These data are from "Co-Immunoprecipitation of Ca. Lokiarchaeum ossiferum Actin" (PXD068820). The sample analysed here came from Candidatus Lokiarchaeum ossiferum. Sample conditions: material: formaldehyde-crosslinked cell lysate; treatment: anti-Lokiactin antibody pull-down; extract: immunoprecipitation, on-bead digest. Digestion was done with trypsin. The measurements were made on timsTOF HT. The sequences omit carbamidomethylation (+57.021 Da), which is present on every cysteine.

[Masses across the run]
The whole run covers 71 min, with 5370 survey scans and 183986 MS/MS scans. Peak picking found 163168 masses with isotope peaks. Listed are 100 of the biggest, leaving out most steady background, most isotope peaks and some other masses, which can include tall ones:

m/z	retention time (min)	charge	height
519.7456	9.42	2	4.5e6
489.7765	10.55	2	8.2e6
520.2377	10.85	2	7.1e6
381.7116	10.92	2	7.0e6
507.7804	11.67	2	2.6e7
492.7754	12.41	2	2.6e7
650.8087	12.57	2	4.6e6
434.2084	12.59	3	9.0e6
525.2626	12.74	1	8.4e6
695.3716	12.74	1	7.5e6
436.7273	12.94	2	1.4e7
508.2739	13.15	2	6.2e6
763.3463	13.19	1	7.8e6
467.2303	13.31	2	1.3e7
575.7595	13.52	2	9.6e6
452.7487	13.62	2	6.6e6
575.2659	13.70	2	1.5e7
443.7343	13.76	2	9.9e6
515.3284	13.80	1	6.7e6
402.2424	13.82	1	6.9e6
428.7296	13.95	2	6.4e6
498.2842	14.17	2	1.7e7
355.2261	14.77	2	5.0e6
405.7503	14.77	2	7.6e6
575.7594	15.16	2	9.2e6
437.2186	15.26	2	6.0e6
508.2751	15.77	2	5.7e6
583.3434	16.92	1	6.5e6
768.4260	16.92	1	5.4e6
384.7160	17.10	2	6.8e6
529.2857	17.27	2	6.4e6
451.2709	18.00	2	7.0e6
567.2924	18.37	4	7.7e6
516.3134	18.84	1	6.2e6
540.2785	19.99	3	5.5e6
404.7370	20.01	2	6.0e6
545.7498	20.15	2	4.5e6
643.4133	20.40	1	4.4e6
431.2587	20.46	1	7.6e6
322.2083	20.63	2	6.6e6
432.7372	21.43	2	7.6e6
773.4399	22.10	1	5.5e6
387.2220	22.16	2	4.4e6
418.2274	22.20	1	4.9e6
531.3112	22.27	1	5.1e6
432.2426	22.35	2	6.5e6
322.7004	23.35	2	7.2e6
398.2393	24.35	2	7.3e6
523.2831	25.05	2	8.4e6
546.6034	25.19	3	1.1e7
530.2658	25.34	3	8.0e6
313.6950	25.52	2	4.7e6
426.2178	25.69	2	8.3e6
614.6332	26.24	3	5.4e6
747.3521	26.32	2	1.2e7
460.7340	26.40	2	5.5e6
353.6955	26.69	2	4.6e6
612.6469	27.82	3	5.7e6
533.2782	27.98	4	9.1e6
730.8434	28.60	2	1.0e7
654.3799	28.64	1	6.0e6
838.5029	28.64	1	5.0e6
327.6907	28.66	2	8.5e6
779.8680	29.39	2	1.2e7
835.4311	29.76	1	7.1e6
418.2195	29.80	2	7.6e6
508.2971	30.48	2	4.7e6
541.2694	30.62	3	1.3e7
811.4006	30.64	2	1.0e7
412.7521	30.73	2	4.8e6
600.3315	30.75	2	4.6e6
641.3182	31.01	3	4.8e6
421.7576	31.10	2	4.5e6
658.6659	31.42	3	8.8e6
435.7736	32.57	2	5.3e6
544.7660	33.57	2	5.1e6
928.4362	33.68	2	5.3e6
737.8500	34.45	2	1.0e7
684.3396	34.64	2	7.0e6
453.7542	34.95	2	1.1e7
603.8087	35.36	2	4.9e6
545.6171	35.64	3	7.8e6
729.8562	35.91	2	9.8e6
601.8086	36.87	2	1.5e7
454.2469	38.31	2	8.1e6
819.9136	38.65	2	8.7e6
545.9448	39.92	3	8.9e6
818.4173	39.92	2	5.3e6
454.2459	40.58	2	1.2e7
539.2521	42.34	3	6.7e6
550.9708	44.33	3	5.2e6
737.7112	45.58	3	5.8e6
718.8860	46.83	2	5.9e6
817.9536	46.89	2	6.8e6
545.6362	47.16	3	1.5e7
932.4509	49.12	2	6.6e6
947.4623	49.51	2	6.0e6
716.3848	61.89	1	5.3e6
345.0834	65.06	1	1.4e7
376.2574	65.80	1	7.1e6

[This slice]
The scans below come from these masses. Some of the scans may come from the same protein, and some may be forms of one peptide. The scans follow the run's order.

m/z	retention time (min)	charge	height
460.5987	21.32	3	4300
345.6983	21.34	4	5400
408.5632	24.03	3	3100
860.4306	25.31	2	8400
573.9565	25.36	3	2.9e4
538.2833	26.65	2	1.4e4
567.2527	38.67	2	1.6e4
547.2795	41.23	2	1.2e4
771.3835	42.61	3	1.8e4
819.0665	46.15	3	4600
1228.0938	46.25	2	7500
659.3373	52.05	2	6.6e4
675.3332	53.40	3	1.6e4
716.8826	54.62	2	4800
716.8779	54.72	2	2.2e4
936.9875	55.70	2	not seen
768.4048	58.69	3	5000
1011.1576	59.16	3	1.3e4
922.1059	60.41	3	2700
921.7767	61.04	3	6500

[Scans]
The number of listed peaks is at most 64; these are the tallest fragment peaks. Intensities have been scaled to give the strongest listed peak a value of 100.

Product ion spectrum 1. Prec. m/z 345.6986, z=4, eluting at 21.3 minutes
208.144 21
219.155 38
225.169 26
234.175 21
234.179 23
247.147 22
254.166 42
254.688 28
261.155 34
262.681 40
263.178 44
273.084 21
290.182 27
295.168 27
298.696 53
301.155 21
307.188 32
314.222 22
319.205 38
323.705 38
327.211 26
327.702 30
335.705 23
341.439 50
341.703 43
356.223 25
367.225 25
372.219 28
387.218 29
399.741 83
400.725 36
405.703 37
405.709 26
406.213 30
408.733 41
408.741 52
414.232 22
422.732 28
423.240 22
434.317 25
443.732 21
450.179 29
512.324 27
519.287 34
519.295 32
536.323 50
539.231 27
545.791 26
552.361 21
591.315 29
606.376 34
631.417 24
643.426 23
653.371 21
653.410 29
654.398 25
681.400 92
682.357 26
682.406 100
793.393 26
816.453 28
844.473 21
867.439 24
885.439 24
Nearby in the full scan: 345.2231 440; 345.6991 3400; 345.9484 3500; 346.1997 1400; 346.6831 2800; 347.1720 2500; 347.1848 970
Candidate peptides:
1) RKPLGEYFNKK - 0.90
Source protein: Pyruvate synthase subunit PorB (NEF87_002422, A0ABY6HTD5)
Explained peaks: 341.439 is prec-NH3 4+, 372.219 is y_3-NH3, 405.709 is y_6-H2O 2+, 414.232 is b_7-NH3 2+, 422.732 is b_7 2+, 519.295 is y_4-NH3, 536.323 is y_4, 552.361 is b_5, 653.410 is a_6, 681.400 is b_6, 682.357 is y_5-NH3, 844.473 is b_7, 867.439 is y_7-H2O, 885.439 is y_7

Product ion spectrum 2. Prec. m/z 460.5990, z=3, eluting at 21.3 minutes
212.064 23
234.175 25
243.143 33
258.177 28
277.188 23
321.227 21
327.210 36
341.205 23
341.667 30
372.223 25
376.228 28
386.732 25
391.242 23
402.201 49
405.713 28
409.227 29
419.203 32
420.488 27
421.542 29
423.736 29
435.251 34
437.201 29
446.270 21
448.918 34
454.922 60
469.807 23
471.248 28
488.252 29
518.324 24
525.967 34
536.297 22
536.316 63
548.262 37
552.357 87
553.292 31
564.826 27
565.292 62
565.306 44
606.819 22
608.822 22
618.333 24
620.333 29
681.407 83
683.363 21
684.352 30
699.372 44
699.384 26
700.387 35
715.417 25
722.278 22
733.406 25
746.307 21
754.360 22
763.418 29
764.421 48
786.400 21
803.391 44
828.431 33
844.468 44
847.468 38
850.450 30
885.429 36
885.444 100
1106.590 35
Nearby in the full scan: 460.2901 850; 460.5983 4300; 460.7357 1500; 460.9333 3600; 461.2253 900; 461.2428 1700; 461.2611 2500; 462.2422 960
The same neutral mass as scan 1, in a different charge state and at about the same time. Recurring here: scan 1's b_5, b_6, b_7, y_4 and y_7.
Candidate peptides:
1) RKPLGEYFNKK - 0.99
Source protein: Pyruvate synthase subunit PorB (NEF87_002422, A0ABY6HTD5)
Explained peaks: 258.177 is y_2-NH3, 341.205 is b_6 2+, 372.223 is y_3-NH3, 405.713 is y_6-H2O 2+, 454.922 is prec-NH3 3+, 536.316 is y_4, 552.357 is b_5, 553.292 is b_9 2+, 608.822 is b_10-NH3 2+, 681.407 is b_6, 699.384 is y_5, 828.431 is y_6, 844.468 is b_7, 885.444 is y_7

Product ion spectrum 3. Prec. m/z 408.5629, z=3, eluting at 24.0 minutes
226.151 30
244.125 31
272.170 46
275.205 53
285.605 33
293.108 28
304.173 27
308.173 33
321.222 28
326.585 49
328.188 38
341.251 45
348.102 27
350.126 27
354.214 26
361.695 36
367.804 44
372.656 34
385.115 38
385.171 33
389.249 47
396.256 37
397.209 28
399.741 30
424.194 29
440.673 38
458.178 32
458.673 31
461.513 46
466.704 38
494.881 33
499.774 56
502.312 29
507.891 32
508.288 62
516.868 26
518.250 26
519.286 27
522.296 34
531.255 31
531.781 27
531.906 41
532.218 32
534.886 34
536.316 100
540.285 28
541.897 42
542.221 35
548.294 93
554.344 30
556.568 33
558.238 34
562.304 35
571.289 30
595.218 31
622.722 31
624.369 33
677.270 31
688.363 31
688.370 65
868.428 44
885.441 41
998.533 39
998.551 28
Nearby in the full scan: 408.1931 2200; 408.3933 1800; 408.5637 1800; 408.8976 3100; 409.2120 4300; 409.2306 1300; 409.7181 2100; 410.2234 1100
Compared with scan 1, the neutral mass is about 156.10 Da lighter. Shared peaks include scan 1's y_4 and y_7. Shifted by that mass: scan 1's b_5 to 396.256 (b_4 here), b_7 to 688.363 (b_6 here).
Candidate peptides:
1) KPLGEYFNKK - 0.99
Source protein: Pyruvate synthase subunit PorB (NEF87_002422, A0ABY6HTD5)
Explained peaks: 226.151 is b_2, 275.205 is y_2, 321.222 is b_3-H2O, 389.249 is y_3, 396.256 is b_4, 397.209 is int. PLGE, 499.774 is y_8 2+, 519.286 is y_4-NH3, 536.316 is y_4, 548.294 is y_9 2+, 688.363 is b_6, 868.428 is y_7-NH3, 885.441 is y_7, 998.533 is y_8

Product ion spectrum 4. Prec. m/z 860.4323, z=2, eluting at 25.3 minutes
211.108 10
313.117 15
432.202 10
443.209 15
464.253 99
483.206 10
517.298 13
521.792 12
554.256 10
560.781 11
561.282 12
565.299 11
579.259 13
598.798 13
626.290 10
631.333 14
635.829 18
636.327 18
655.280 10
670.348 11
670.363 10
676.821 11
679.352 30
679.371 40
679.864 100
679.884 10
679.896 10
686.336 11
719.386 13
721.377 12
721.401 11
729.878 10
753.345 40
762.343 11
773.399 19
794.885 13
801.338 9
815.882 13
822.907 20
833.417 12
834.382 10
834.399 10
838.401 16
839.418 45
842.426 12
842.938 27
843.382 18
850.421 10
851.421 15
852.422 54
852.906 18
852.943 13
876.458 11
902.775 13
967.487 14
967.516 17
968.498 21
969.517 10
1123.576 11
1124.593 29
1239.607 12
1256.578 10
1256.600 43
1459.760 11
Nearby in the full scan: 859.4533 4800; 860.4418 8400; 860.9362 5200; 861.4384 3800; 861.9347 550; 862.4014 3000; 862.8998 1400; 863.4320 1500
Candidate peptides:
1) SSSTPHGVVTTTTPYGK - 0.90
Source protein: Pyruvate synthase subunit PorB (NEF87_002422, A0ABY6HTD5)
Explained peaks: 464.253 is y_4, 565.299 is y_5, 579.259 is b_6-H2O, 670.348 is y_13-H2O 2+, 679.352 is y_13 2+, 721.377 is y_14-NH3 2+, 729.878 is y_14 2+, 753.345 is b_8, 773.399 is y_15 2+, 834.399 is b_9-H2O, 850.421 is y_8-H2O, 851.421 is prec-H2O 2+, 852.422 is b_9, 967.516 is y_9, 1256.600 is b_13

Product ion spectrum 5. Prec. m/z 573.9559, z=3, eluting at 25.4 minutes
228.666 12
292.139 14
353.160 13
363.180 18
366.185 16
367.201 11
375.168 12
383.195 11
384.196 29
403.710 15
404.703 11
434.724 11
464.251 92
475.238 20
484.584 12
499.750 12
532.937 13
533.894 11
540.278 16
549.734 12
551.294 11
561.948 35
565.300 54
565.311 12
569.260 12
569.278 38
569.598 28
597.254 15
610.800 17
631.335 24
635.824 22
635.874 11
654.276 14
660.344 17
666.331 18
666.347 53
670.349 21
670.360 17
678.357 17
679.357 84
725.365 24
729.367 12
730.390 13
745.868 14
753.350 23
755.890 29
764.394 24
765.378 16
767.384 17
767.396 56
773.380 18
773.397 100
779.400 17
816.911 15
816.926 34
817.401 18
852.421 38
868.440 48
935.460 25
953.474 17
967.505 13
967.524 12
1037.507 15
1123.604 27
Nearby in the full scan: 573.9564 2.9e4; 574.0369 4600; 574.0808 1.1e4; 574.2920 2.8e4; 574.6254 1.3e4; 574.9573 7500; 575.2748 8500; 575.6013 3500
Same neutral mass as scan 4, in a different charge state and at about the same time. Shared peaks include scan 4's b_8, b_9, y_4, y_5, y_9, y_13 2+ and y_15 2+.
Candidate peptides:
1) SSSTPHGVVTTTTPYGK - 0.99
Source protein: Pyruvate synthase subunit PorB (NEF87_002422, A0ABY6HTD5)
Explained peaks: 292.139 is int. PHG, 367.201 is y_3, 384.196 is y_7 2+, 434.724 is y_8 2+, 464.251 is y_4, 565.300 is y_5, 569.278 is b_12-H2O 2+, 597.254 is b_6, 654.276 is b_7, 666.347 is y_6, 670.349 is y_13-H2O 2+, 679.357 is y_13 2+, 753.350 is b_8, 764.394 is y_15-H2O 2+, 767.396 is y_7, 773.397 is y_15 2+, 816.911 is y_16 2+, 852.421 is b_9, 868.440 is y_8, 935.460 is b_10-H2O, 953.474 is b_10, 967.505 is y_9, 1123.604 is y_11

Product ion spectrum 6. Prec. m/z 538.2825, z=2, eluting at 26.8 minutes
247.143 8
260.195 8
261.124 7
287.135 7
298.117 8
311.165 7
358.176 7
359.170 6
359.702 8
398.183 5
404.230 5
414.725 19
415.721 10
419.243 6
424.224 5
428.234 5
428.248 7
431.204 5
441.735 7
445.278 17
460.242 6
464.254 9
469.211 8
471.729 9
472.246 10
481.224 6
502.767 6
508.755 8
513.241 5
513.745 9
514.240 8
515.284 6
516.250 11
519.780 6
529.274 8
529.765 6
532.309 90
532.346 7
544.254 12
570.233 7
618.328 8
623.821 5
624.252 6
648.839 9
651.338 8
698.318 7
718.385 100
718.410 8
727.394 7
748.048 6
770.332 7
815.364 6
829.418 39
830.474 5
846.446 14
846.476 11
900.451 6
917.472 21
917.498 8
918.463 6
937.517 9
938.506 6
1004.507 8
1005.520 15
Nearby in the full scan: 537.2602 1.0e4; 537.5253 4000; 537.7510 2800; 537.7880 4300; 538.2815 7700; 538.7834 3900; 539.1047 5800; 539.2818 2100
Candidate peptides:
1) ASAQWSGQIK - 0.99
Source protein: Crotonobetainyl-CoA reductase (NEF87_000713, A0ABY6HLN8)
Explained peaks: 260.195 is y_2, 287.135 is int. SAQ, 358.176 is b_4, 359.702 is y_6 2+, 414.725 is y_7-H2O 2+, 428.248 is y_4-NH3, 445.278 is y_4, 502.767 is y_9 2+, 515.284 is y_5-NH3, 529.274 is prec-H2O 2+, 529.765 is prec-NH3 2+, 532.309 is y_5, 544.254 is b_5, 718.385 is y_6, 829.418 is y_7-NH3, 846.446 is y_7, 900.451 is y_8-NH3, 917.472 is y_8, 1004.507 is y_9

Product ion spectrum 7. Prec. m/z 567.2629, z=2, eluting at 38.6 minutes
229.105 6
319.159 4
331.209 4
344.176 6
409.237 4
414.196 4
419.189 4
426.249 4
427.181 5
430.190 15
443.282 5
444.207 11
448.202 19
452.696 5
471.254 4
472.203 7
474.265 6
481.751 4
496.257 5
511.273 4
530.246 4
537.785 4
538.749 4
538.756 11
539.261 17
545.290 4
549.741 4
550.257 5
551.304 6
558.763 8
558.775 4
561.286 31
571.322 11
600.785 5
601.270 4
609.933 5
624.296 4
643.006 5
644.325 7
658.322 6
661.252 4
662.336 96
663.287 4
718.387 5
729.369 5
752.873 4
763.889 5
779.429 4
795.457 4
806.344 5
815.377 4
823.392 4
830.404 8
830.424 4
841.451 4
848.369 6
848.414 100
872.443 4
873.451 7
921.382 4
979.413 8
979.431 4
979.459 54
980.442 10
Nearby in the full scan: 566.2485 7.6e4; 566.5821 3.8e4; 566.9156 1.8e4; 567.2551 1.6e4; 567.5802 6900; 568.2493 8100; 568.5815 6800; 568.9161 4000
Candidate peptides:
1) GPMWTIEGDK - 0.99
Source protein: Small ribosomal subunit protein eS31 (rps27ae, A0ABY6HR28)
Explained peaks: 319.159 is y_3, 430.190 is y_4-H2O, 444.207 is a_4, 448.202 is y_4, 472.203 is b_4, 530.246 is y_9-NH3 2+, 538.756 is y_9 2+, 558.763 is prec-NH3 2+, 561.286 is y_5, 644.325 is y_6-H2O, 662.336 is y_6, 815.377 is b_7, 830.404 is y_7-H2O, 848.414 is y_7, 979.459 is y_8

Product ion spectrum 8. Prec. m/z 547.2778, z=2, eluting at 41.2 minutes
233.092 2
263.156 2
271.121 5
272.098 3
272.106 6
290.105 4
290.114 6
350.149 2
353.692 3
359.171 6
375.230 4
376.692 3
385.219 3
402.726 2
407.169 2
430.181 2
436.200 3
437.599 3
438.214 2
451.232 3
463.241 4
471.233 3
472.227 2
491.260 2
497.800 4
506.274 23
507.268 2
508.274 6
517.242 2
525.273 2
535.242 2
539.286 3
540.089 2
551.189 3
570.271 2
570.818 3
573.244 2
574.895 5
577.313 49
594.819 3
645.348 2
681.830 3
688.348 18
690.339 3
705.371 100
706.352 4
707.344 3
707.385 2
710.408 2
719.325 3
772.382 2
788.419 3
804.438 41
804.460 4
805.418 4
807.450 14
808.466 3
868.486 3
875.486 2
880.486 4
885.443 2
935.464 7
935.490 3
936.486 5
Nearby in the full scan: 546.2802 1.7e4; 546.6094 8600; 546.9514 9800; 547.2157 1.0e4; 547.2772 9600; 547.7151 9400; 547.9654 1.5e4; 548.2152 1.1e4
Candidate peptides:
1) GTMVQAMLSR - 0.99
Source protein: Crotonobetainyl-CoA reductase (NEF87_000713, A0ABY6HLN8)
Explained peaks: 272.106 is b_3-H2O, 290.114 is b_3, 375.230 is y_3, 402.726 is y_7 2+, 506.274 is y_4, 517.242 is b_5, 570.271 is b_6-H2O, 577.313 is y_5, 688.348 is y_6-NH3, 705.371 is y_6, 719.325 is b_7, 804.438 is y_7, 935.490 is y_8

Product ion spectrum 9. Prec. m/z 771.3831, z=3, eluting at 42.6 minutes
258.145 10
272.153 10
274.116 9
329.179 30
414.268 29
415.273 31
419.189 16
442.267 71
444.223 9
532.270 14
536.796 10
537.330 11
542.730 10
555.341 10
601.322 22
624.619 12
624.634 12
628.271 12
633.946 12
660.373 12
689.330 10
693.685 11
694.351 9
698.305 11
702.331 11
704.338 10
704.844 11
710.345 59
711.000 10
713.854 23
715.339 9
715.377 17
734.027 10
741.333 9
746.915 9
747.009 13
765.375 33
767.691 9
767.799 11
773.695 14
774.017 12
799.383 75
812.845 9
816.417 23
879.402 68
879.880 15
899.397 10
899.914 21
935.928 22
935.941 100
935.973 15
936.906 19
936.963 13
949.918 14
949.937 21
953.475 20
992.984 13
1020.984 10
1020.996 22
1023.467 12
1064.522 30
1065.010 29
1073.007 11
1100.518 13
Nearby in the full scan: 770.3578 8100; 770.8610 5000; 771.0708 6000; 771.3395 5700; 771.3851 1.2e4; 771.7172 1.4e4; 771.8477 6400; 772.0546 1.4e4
Candidate peptides:
1) LASGILCGNPTFQHGGTPELDK - 0.90
Source protein: Crotonobetainyl-CoA reductase (NEF87_000713, A0ABY6HLN8)
Explained peaks: 258.145 is int. SGI, 329.179 is b_4, 442.267 is b_5, 532.270 is y_10-H2O 2+, 537.330 is b_6-H2O, 555.341 is b_6, 601.322 is y_5, 704.844 is y_13-H2O 2+, 713.854 is y_13 2+, 715.377 is b_7, 765.375 is prec-H2O 3+, 799.383 is y_15 2+, 816.417 is y_8, 879.402 is y_16 2+, 935.941 is y_17 2+, 953.475 is y_9, 1020.996 is y_19 2+, 1064.522 is y_20 2+

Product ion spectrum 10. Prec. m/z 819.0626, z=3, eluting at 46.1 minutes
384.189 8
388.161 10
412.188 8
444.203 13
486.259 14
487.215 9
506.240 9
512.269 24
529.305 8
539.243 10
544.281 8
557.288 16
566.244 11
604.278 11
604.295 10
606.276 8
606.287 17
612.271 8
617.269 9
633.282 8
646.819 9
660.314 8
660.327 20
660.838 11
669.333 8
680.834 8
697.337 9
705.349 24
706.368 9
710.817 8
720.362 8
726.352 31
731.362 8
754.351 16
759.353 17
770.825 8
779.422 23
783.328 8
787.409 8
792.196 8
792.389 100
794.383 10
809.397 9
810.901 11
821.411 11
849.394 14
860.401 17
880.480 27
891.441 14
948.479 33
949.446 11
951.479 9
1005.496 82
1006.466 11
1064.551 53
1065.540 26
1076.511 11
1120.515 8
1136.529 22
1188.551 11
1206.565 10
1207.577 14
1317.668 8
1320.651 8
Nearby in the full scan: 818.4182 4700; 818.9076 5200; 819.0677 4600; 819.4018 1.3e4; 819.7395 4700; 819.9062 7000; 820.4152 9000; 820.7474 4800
Candidate peptides:
1) LAAETAYETQQLMGGVSVTDNTR - 0.99
Source protein: Crotonobetainyl-CoA reductase (NEF87_000713, A0ABY6HLN8)
Explained peaks: 486.259 is b_5, 487.215 is int. ETQQ, 557.288 is b_6, 606.287 is y_5, 680.834 is y_13-NH3 2+, 705.349 is y_6, 720.362 is b_7, 792.389 is y_7, 849.394 is b_8, 891.441 is y_8, 948.479 is y_9, 1005.496 is y_10, 1136.529 is y_11, 1188.551 is b_11-H2O, 1206.565 is b_11, 1207.577 is b_11 13C

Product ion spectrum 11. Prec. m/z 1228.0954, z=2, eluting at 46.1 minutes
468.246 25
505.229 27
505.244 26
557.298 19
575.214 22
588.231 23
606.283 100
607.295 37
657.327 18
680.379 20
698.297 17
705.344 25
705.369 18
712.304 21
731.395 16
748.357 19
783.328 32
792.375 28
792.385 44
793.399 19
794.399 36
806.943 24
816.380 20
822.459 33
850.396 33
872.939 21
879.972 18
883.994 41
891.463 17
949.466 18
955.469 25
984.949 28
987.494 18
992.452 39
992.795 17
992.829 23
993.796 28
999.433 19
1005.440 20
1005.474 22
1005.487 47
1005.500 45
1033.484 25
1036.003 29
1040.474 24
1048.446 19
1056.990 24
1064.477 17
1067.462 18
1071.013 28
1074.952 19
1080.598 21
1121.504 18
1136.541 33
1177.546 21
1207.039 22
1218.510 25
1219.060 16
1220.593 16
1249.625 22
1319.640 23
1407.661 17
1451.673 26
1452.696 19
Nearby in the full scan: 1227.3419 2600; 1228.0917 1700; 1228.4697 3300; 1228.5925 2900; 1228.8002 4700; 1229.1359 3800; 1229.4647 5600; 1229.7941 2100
The same neutral mass as scan 10, at another charge and at about the same time. Recurring here: scan 10's b_6, y_5, y_6, y_7, y_10 and y_11.
Candidate peptides:
1) LAAETAYETQQLMGGVSVTDNTR - 0.90
Source protein: Crotonobetainyl-CoA reductase (NEF87_000713, A0ABY6HLN8)
Explained peaks: 468.246 is b_5-H2O, 505.229 is y_4, 557.298 is b_6, 606.283 is y_5, 705.344 is y_6, 792.385 is y_7, 891.463 is y_8, 987.494 is y_10-H2O, 1005.500 is y_10, 1036.003 is y_19 2+, 1136.541 is y_11, 1249.625 is y_12, 1319.640 is b_12

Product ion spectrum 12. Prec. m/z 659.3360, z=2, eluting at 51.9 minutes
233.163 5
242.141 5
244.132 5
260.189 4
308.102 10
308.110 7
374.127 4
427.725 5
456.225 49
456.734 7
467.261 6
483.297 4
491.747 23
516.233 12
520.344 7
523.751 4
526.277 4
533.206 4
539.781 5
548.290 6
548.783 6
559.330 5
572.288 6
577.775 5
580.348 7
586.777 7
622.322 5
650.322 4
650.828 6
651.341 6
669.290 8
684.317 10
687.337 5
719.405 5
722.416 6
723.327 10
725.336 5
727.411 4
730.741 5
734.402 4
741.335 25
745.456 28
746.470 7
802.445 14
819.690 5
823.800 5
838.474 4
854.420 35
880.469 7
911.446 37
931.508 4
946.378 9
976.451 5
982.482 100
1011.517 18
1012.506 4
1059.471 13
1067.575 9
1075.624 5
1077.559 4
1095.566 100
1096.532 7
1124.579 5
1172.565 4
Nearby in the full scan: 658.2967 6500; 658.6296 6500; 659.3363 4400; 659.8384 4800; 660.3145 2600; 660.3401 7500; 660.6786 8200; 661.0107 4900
Candidate peptides:
1) KEEEPAGLGALFG - 0.99
Source protein: Large ribosomal subunit protein P1 (rpl12, A0ABY6HWP2)
Explained peaks: 456.225 is b_9 2+, 467.261 is int. PAGLGA, 491.747 is b_10 2+, 516.233 is b_4, 539.781 is b_11-NH3 2+, 548.290 is b_11 2+, 650.322 is prec-H2O 2+, 650.828 is prec-NH3 2+, 684.317 is b_6, 723.327 is b_7-H2O, 741.335 is b_7, 802.445 is y_9, 854.420 is b_8, 911.446 is b_9, 982.482 is b_10, 1067.575 is a_11, 1077.559 is b_11-H2O, 1095.566 is b_11

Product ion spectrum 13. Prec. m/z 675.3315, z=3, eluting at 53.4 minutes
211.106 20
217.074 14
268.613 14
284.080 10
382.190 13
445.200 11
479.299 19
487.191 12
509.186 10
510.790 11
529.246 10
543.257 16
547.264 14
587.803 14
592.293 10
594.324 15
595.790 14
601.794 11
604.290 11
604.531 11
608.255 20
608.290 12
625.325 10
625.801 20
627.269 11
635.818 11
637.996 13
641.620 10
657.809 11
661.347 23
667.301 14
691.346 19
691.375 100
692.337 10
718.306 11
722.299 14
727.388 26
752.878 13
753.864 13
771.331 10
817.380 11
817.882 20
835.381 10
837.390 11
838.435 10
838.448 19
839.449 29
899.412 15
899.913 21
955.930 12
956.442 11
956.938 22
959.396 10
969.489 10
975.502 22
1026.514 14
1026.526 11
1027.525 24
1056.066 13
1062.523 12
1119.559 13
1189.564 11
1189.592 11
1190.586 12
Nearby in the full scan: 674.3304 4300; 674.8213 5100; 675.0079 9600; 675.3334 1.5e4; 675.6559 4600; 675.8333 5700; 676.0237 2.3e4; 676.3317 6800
Candidate peptides:
1) INYETDVYGMFPDFGKK - 0.90
Source protein: Crotonobetainyl-CoA reductase (NEF87_000713, A0ABY6HLN8)
Explained peaks: 211.106 is b_2-NH3, 479.299 is y_4, 509.186 is int. YETD, 594.324 is y_5, 635.818 is y_11-H2O 2+, 691.375 is y_6, 718.306 is b_6-H2O, 817.380 is y_14 2+, 817.882 is y_14 2+ 13C, 835.381 is b_7, 838.448 is y_7, 955.930 is y_16 2+, 969.489 is y_8, 1026.514 is y_9, 1189.564 is y_10

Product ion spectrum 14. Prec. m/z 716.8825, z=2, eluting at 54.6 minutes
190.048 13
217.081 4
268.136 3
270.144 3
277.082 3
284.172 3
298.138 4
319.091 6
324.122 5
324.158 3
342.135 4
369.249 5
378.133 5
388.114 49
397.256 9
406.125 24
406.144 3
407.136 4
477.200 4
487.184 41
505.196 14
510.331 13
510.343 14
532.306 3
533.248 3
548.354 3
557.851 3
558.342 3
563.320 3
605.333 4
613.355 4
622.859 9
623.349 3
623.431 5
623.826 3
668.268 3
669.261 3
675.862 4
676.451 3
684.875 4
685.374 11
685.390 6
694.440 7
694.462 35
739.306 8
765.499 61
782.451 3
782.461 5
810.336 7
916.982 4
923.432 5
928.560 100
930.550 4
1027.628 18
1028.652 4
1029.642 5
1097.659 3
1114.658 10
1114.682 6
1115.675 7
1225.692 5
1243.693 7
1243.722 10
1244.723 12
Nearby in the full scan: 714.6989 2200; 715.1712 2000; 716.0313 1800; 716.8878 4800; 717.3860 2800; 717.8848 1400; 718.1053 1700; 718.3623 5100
Candidate peptides:
1) (ac)-M(ox)ESVYAALLLHK - 0.99
Source protein: Large ribosomal subunit protein P1 (rpl12, A0ABY6HWP2)
Explained peaks: 217.081 is int. ES, 284.172 is y_2, 319.091 is b_2, 369.249 is int. AALL, 378.133 is a_3, 388.114 is b_3-H2O, 397.256 is y_3, 406.125 is b_3, 477.200 is a_4, 487.184 is b_4-H2O, 505.196 is b_4, 510.343 is y_4, 613.355 is y_11-H2O 2+, 623.431 is y_5, 668.268 is b_5, 684.875 is prec-CH4SO 2+, 694.462 is y_6, 739.306 is b_6, 765.499 is y_7, 810.336 is b_7, 923.432 is b_8, 928.560 is y_8, 1027.628 is y_9, 1114.658 is y_10, 1225.692 is y_11-H2O, 1243.693 is y_11

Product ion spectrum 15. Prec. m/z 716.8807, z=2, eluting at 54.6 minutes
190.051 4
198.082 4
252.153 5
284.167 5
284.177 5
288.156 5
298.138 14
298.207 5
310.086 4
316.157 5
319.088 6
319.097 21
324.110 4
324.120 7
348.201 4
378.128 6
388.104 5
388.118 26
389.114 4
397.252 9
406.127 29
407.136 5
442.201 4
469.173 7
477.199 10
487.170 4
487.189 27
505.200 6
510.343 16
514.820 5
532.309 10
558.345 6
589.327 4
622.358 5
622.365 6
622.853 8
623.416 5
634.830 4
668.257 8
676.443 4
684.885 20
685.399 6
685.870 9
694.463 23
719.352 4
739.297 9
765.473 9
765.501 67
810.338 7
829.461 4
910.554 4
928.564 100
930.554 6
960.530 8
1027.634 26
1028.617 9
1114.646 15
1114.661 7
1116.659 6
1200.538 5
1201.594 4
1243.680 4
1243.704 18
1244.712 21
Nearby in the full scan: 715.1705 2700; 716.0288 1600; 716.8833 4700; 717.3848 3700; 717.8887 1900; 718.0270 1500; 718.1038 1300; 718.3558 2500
Same precursor as scan 14 and at about the same time. The peaks in common include scan 14's y_4, y_5, y_6, y_7, y_8, y_9, y_10 and y_11.
Candidate peptides:
1) (ac)-M(ox)ESVYAALLLHK - 0.99
Source protein: Large ribosomal subunit protein P1 (rpl12, A0ABY6HWP2)
Explained peaks: 190.051 is b_1, 284.167 is y_2, 319.097 is b_2, 378.128 is a_3, 388.118 is b_3-H2O, 397.252 is y_3, 406.127 is b_3, 477.199 is a_4, 487.189 is b_4-H2O, 505.200 is b_4, 510.343 is y_4, 622.358 is y_11 2+, 623.416 is y_5, 634.830 is b_11-H2O 2+, 668.257 is b_5, 684.885 is prec-CH4SO 2+, 694.463 is y_6, 739.297 is b_6, 765.501 is y_7, 810.338 is b_7, 928.564 is y_8, 1027.634 is y_9, 1114.661 is y_10, 1243.704 is y_11, 1244.712 is y_11 13C

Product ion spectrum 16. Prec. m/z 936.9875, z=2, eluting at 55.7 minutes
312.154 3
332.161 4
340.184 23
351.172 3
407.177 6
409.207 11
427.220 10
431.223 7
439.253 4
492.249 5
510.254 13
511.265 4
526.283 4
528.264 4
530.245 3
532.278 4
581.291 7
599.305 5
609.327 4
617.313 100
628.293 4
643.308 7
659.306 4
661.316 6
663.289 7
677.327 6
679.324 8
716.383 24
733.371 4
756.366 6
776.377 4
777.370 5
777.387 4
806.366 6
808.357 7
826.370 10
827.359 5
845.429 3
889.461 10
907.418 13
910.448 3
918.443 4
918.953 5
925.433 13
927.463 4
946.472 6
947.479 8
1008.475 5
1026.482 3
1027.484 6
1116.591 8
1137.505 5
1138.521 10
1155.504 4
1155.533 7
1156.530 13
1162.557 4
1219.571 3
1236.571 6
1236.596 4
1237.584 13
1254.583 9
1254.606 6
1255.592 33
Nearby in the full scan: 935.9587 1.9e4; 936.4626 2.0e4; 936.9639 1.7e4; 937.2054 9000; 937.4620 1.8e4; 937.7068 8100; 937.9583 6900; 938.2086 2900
Candidate peptides:
1) LWNDQVNLLLTEEER selected as M+1 - 0.65
Source protein: Crotonobetainyl-CoA reductase (NEF87_000713, A0ABY6HLN8), if the peptide is right
Explained peaks: 663.289 is y_5, 756.366 is b_6, 776.377 is y_6, 889.461 is y_7, 927.463 is prec-H2O 2+, 1116.591 is y_9

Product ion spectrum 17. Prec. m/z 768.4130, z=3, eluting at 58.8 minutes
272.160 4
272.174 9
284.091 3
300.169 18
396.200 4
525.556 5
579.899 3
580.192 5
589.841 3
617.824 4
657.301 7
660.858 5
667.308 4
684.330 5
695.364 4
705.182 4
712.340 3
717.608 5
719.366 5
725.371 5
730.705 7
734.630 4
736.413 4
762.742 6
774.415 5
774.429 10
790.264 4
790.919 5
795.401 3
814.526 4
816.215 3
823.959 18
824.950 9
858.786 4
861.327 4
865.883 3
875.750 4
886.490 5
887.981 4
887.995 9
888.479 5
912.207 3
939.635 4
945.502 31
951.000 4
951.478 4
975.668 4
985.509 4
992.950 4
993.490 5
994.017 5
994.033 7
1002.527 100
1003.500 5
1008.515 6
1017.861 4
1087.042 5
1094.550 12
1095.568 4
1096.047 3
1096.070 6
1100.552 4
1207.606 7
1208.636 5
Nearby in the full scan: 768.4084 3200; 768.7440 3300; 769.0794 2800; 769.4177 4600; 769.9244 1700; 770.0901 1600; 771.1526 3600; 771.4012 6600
Candidate peptides:
1) LWNDQVNLLLTEEERGFVK - 0.99
Source protein: Crotonobetainyl-CoA reductase (NEF87_000713, A0ABY6HLN8)
Explained peaks: 272.174 is a_2, 300.169 is b_2, 396.200 is b_3-H2O, 657.301 is b_5, 660.858 is y_11 2+, 762.742 is prec-NH3 3+, 774.429 is y_13 2+, 823.959 is y_14 2+, 887.995 is y_15 2+, 945.502 is y_16 2+, 993.490 is y_8, 994.017 is y_17-NH3 2+, 1002.527 is y_17 2+, 1087.042 is y_18-NH3 2+, 1094.550 is y_9, 1095.568 is y_18 2+, 1096.070 is y_18 2+ 13C

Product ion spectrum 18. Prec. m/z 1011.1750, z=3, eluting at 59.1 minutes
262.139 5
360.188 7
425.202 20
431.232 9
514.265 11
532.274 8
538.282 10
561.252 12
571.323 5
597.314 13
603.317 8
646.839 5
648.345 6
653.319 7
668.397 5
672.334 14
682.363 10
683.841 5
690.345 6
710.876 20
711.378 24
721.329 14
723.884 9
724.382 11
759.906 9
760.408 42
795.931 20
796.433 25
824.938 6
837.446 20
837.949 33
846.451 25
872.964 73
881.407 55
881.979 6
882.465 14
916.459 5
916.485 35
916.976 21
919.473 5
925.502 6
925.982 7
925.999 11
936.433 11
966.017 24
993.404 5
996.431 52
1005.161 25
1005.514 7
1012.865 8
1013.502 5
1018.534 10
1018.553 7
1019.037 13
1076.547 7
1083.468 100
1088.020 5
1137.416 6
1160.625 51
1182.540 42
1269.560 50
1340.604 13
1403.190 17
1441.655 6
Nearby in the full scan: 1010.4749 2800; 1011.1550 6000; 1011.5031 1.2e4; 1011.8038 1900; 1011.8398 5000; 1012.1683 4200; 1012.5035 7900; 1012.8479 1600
Candidate peptides:
1) NLPMIVAAHNVPYVATASVSDPMDLYDK - 0.99
Source protein: Pyruvate synthase subunit PorB (NEF87_002422, A0ABY6HTD5)
Explained peaks: 262.139 is y_2, 425.202 is y_3, 431.232 is int. PYVA, 532.274 is int. PYVAT, 538.282 is y_4, 603.317 is int. PYVATA, 653.319 is y_5, 710.876 is b_13 2+, 711.378 is b_13 2+ 13C, 721.329 is y_13 2+, 760.408 is b_14 2+, 795.931 is b_15 2+, 796.433 is b_15 2+ 13C, 837.446 is b_16-H2O 2+, 837.949 is b_16-NH3 2+, 846.451 is b_16 2+, 872.964 is b_17-H2O 2+, 881.407 is y_7, 881.979 is b_17 2+, 916.485 is b_18-H2O 2+, 916.976 is b_18-NH3 2+, 936.433 is y_17 2+, 966.017 is b_19-H2O 2+, 996.431 is y_8, 1005.161 is prec-H2O 3+, 1018.534 is b_20 2+, 1019.037 is b_20 2+ 13C, 1083.468 is y_9, 1160.625 is b_11, 1182.540 is y_10, 1269.560 is y_11, 1340.604 is y_12, 1441.655 is y_13

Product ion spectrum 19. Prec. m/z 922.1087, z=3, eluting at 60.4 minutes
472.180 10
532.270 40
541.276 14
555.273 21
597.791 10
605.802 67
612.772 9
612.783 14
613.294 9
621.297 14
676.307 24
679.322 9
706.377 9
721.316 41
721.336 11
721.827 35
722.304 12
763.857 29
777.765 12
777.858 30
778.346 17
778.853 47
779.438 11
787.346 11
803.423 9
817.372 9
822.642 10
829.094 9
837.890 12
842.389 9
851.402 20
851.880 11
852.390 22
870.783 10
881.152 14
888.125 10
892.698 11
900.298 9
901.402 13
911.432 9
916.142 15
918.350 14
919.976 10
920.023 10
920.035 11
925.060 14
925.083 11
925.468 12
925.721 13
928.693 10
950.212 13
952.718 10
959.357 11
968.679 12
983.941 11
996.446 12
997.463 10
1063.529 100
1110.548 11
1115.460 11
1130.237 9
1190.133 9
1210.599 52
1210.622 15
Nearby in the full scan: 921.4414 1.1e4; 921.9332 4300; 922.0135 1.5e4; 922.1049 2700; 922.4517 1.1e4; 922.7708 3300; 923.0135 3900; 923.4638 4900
Candidate peptides: none found

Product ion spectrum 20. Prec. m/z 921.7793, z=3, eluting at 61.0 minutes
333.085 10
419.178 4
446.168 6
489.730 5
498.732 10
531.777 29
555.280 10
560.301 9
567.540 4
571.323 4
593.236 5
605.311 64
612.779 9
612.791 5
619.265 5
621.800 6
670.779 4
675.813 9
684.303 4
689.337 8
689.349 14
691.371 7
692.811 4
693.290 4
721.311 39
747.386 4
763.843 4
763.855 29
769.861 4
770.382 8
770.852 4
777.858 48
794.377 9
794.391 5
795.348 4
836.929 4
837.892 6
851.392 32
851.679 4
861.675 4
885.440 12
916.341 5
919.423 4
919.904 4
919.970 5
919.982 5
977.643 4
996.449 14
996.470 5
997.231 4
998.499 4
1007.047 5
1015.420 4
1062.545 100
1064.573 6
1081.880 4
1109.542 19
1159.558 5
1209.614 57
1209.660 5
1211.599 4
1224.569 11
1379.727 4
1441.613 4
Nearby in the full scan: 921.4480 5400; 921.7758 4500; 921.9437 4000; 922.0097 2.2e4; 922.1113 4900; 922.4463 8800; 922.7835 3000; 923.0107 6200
Candidate peptides:
1) DTIQHAQMAIDCGIFPLYEIENGK - 0.90
Source protein: Pyruvate synthase subunit PorB (NEF87_002422, A0ABY6HTD5)
Explained peaks: 333.085 is int. DCG, 446.168 is int. IDCG, 489.730 is b_9-H2O 2+, 498.732 is b_9 2+, 531.777 is y_9 2+, 555.280 is b_10 2+, 560.301 is y_5, 605.311 is y_10 2+, 612.791 is b_11 2+, 689.349 is y_6, 692.811 is b_12 2+, 721.311 is b_13 2+, 770.382 is y_13 2+, 777.858 is b_14 2+, 794.377 is b_7, 851.392 is b_15 2+, 919.970 is y_16 2+, 996.449 is b_9, 1062.545 is y_9, 1109.542 is b_10, 1209.614 is y_10, 1224.569 is b_11, 1379.727 is y_12, 1441.613 is b_13

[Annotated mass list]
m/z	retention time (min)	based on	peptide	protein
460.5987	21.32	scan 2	RKPLGEYFNKK	Pyruvate synthase subunit PorB (A0ABY6HTD5)
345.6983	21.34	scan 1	RKPLGEYFNKK	Pyruvate synthase subunit PorB (A0ABY6HTD5)
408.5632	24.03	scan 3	KPLGEYFNKK	Pyruvate synthase subunit PorB (A0ABY6HTD5)
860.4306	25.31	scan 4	SSSTPHGVVTTTTPYGK	Pyruvate synthase subunit PorB (A0ABY6HTD5)
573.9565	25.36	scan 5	SSSTPHGVVTTTTPYGK	Pyruvate synthase subunit PorB (A0ABY6HTD5)
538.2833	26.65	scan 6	ASAQWSGQIK	Crotonobetainyl-CoA reductase (A0ABY6HLN8)
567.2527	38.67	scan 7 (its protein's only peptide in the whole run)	GPMWTIEGDK	rps27ae (rests on one peptide)
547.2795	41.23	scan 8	GTMVQAMLSR	Crotonobetainyl-CoA reductase (A0ABY6HLN8)
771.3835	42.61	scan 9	LASGILCGNPTFQHGGTPELDK	Crotonobetainyl-CoA reductase (A0ABY6HLN8)
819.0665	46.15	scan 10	LAAETAYETQQLMGGVSVTDNTR	Crotonobetainyl-CoA reductase (A0ABY6HLN8)
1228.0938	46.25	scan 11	LAAETAYETQQLMGGVSVTDNTR	Crotonobetainyl-CoA reductase (A0ABY6HLN8)
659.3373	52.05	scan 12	KEEEPAGLGALFG	rpl12
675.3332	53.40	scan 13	INYETDVYGMFPDFGKK	Crotonobetainyl-CoA reductase (A0ABY6HLN8)
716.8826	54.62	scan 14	(ac)-M(ox)ESVYAALLLHK	rpl12
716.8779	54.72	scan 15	(ac)-M(ox)ESVYAALLLHK	rpl12
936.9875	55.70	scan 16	LWNDQVNLLLTEEER selected as M+1 (uncertain)	Crotonobetainyl-CoA reductase (A0ABY6HLN8), if the peptide is right
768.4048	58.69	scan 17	LWNDQVNLLLTEEERGFVK	Crotonobetainyl-CoA reductase (A0ABY6HLN8)
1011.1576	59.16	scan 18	NLPMIVAAHNVPYVATASVSDPMDLYDK	Pyruvate synthase subunit PorB (A0ABY6HTD5)
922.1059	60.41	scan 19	not assigned	-
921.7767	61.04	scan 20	DTIQHAQMAIDCGIFPLYEIENGK	Pyruvate synthase subunit PorB (A0ABY6HTD5)

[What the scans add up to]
- Scans 1, 2, 3, 4, 5, 18 and 20: 5 peptides of Pyruvate synthase subunit PorB (NEF87_002422, A0ABY6HTD5). These scans cover residues 146-162, 168-195, 224-247 and 263-273 of its 312 residues.
- Scans 6, 8, 9, 10, 11, 13 and 17: 6 peptides of Crotonobetainyl-CoA reductase (NEF87_000713, A0ABY6HLN8). These scans cover residues 35-53, 66-82, 121-142, 212-221, 358-367 and 373-395 of its 431 residues. Scan 16 may belong here too.
- Scans 12, 14 and 15: 2 peptides of Large ribosomal subunit protein P1 (rpl12, A0ABY6HWP2). These scans cover residues 1-12 and 86-98 of its 98 residues.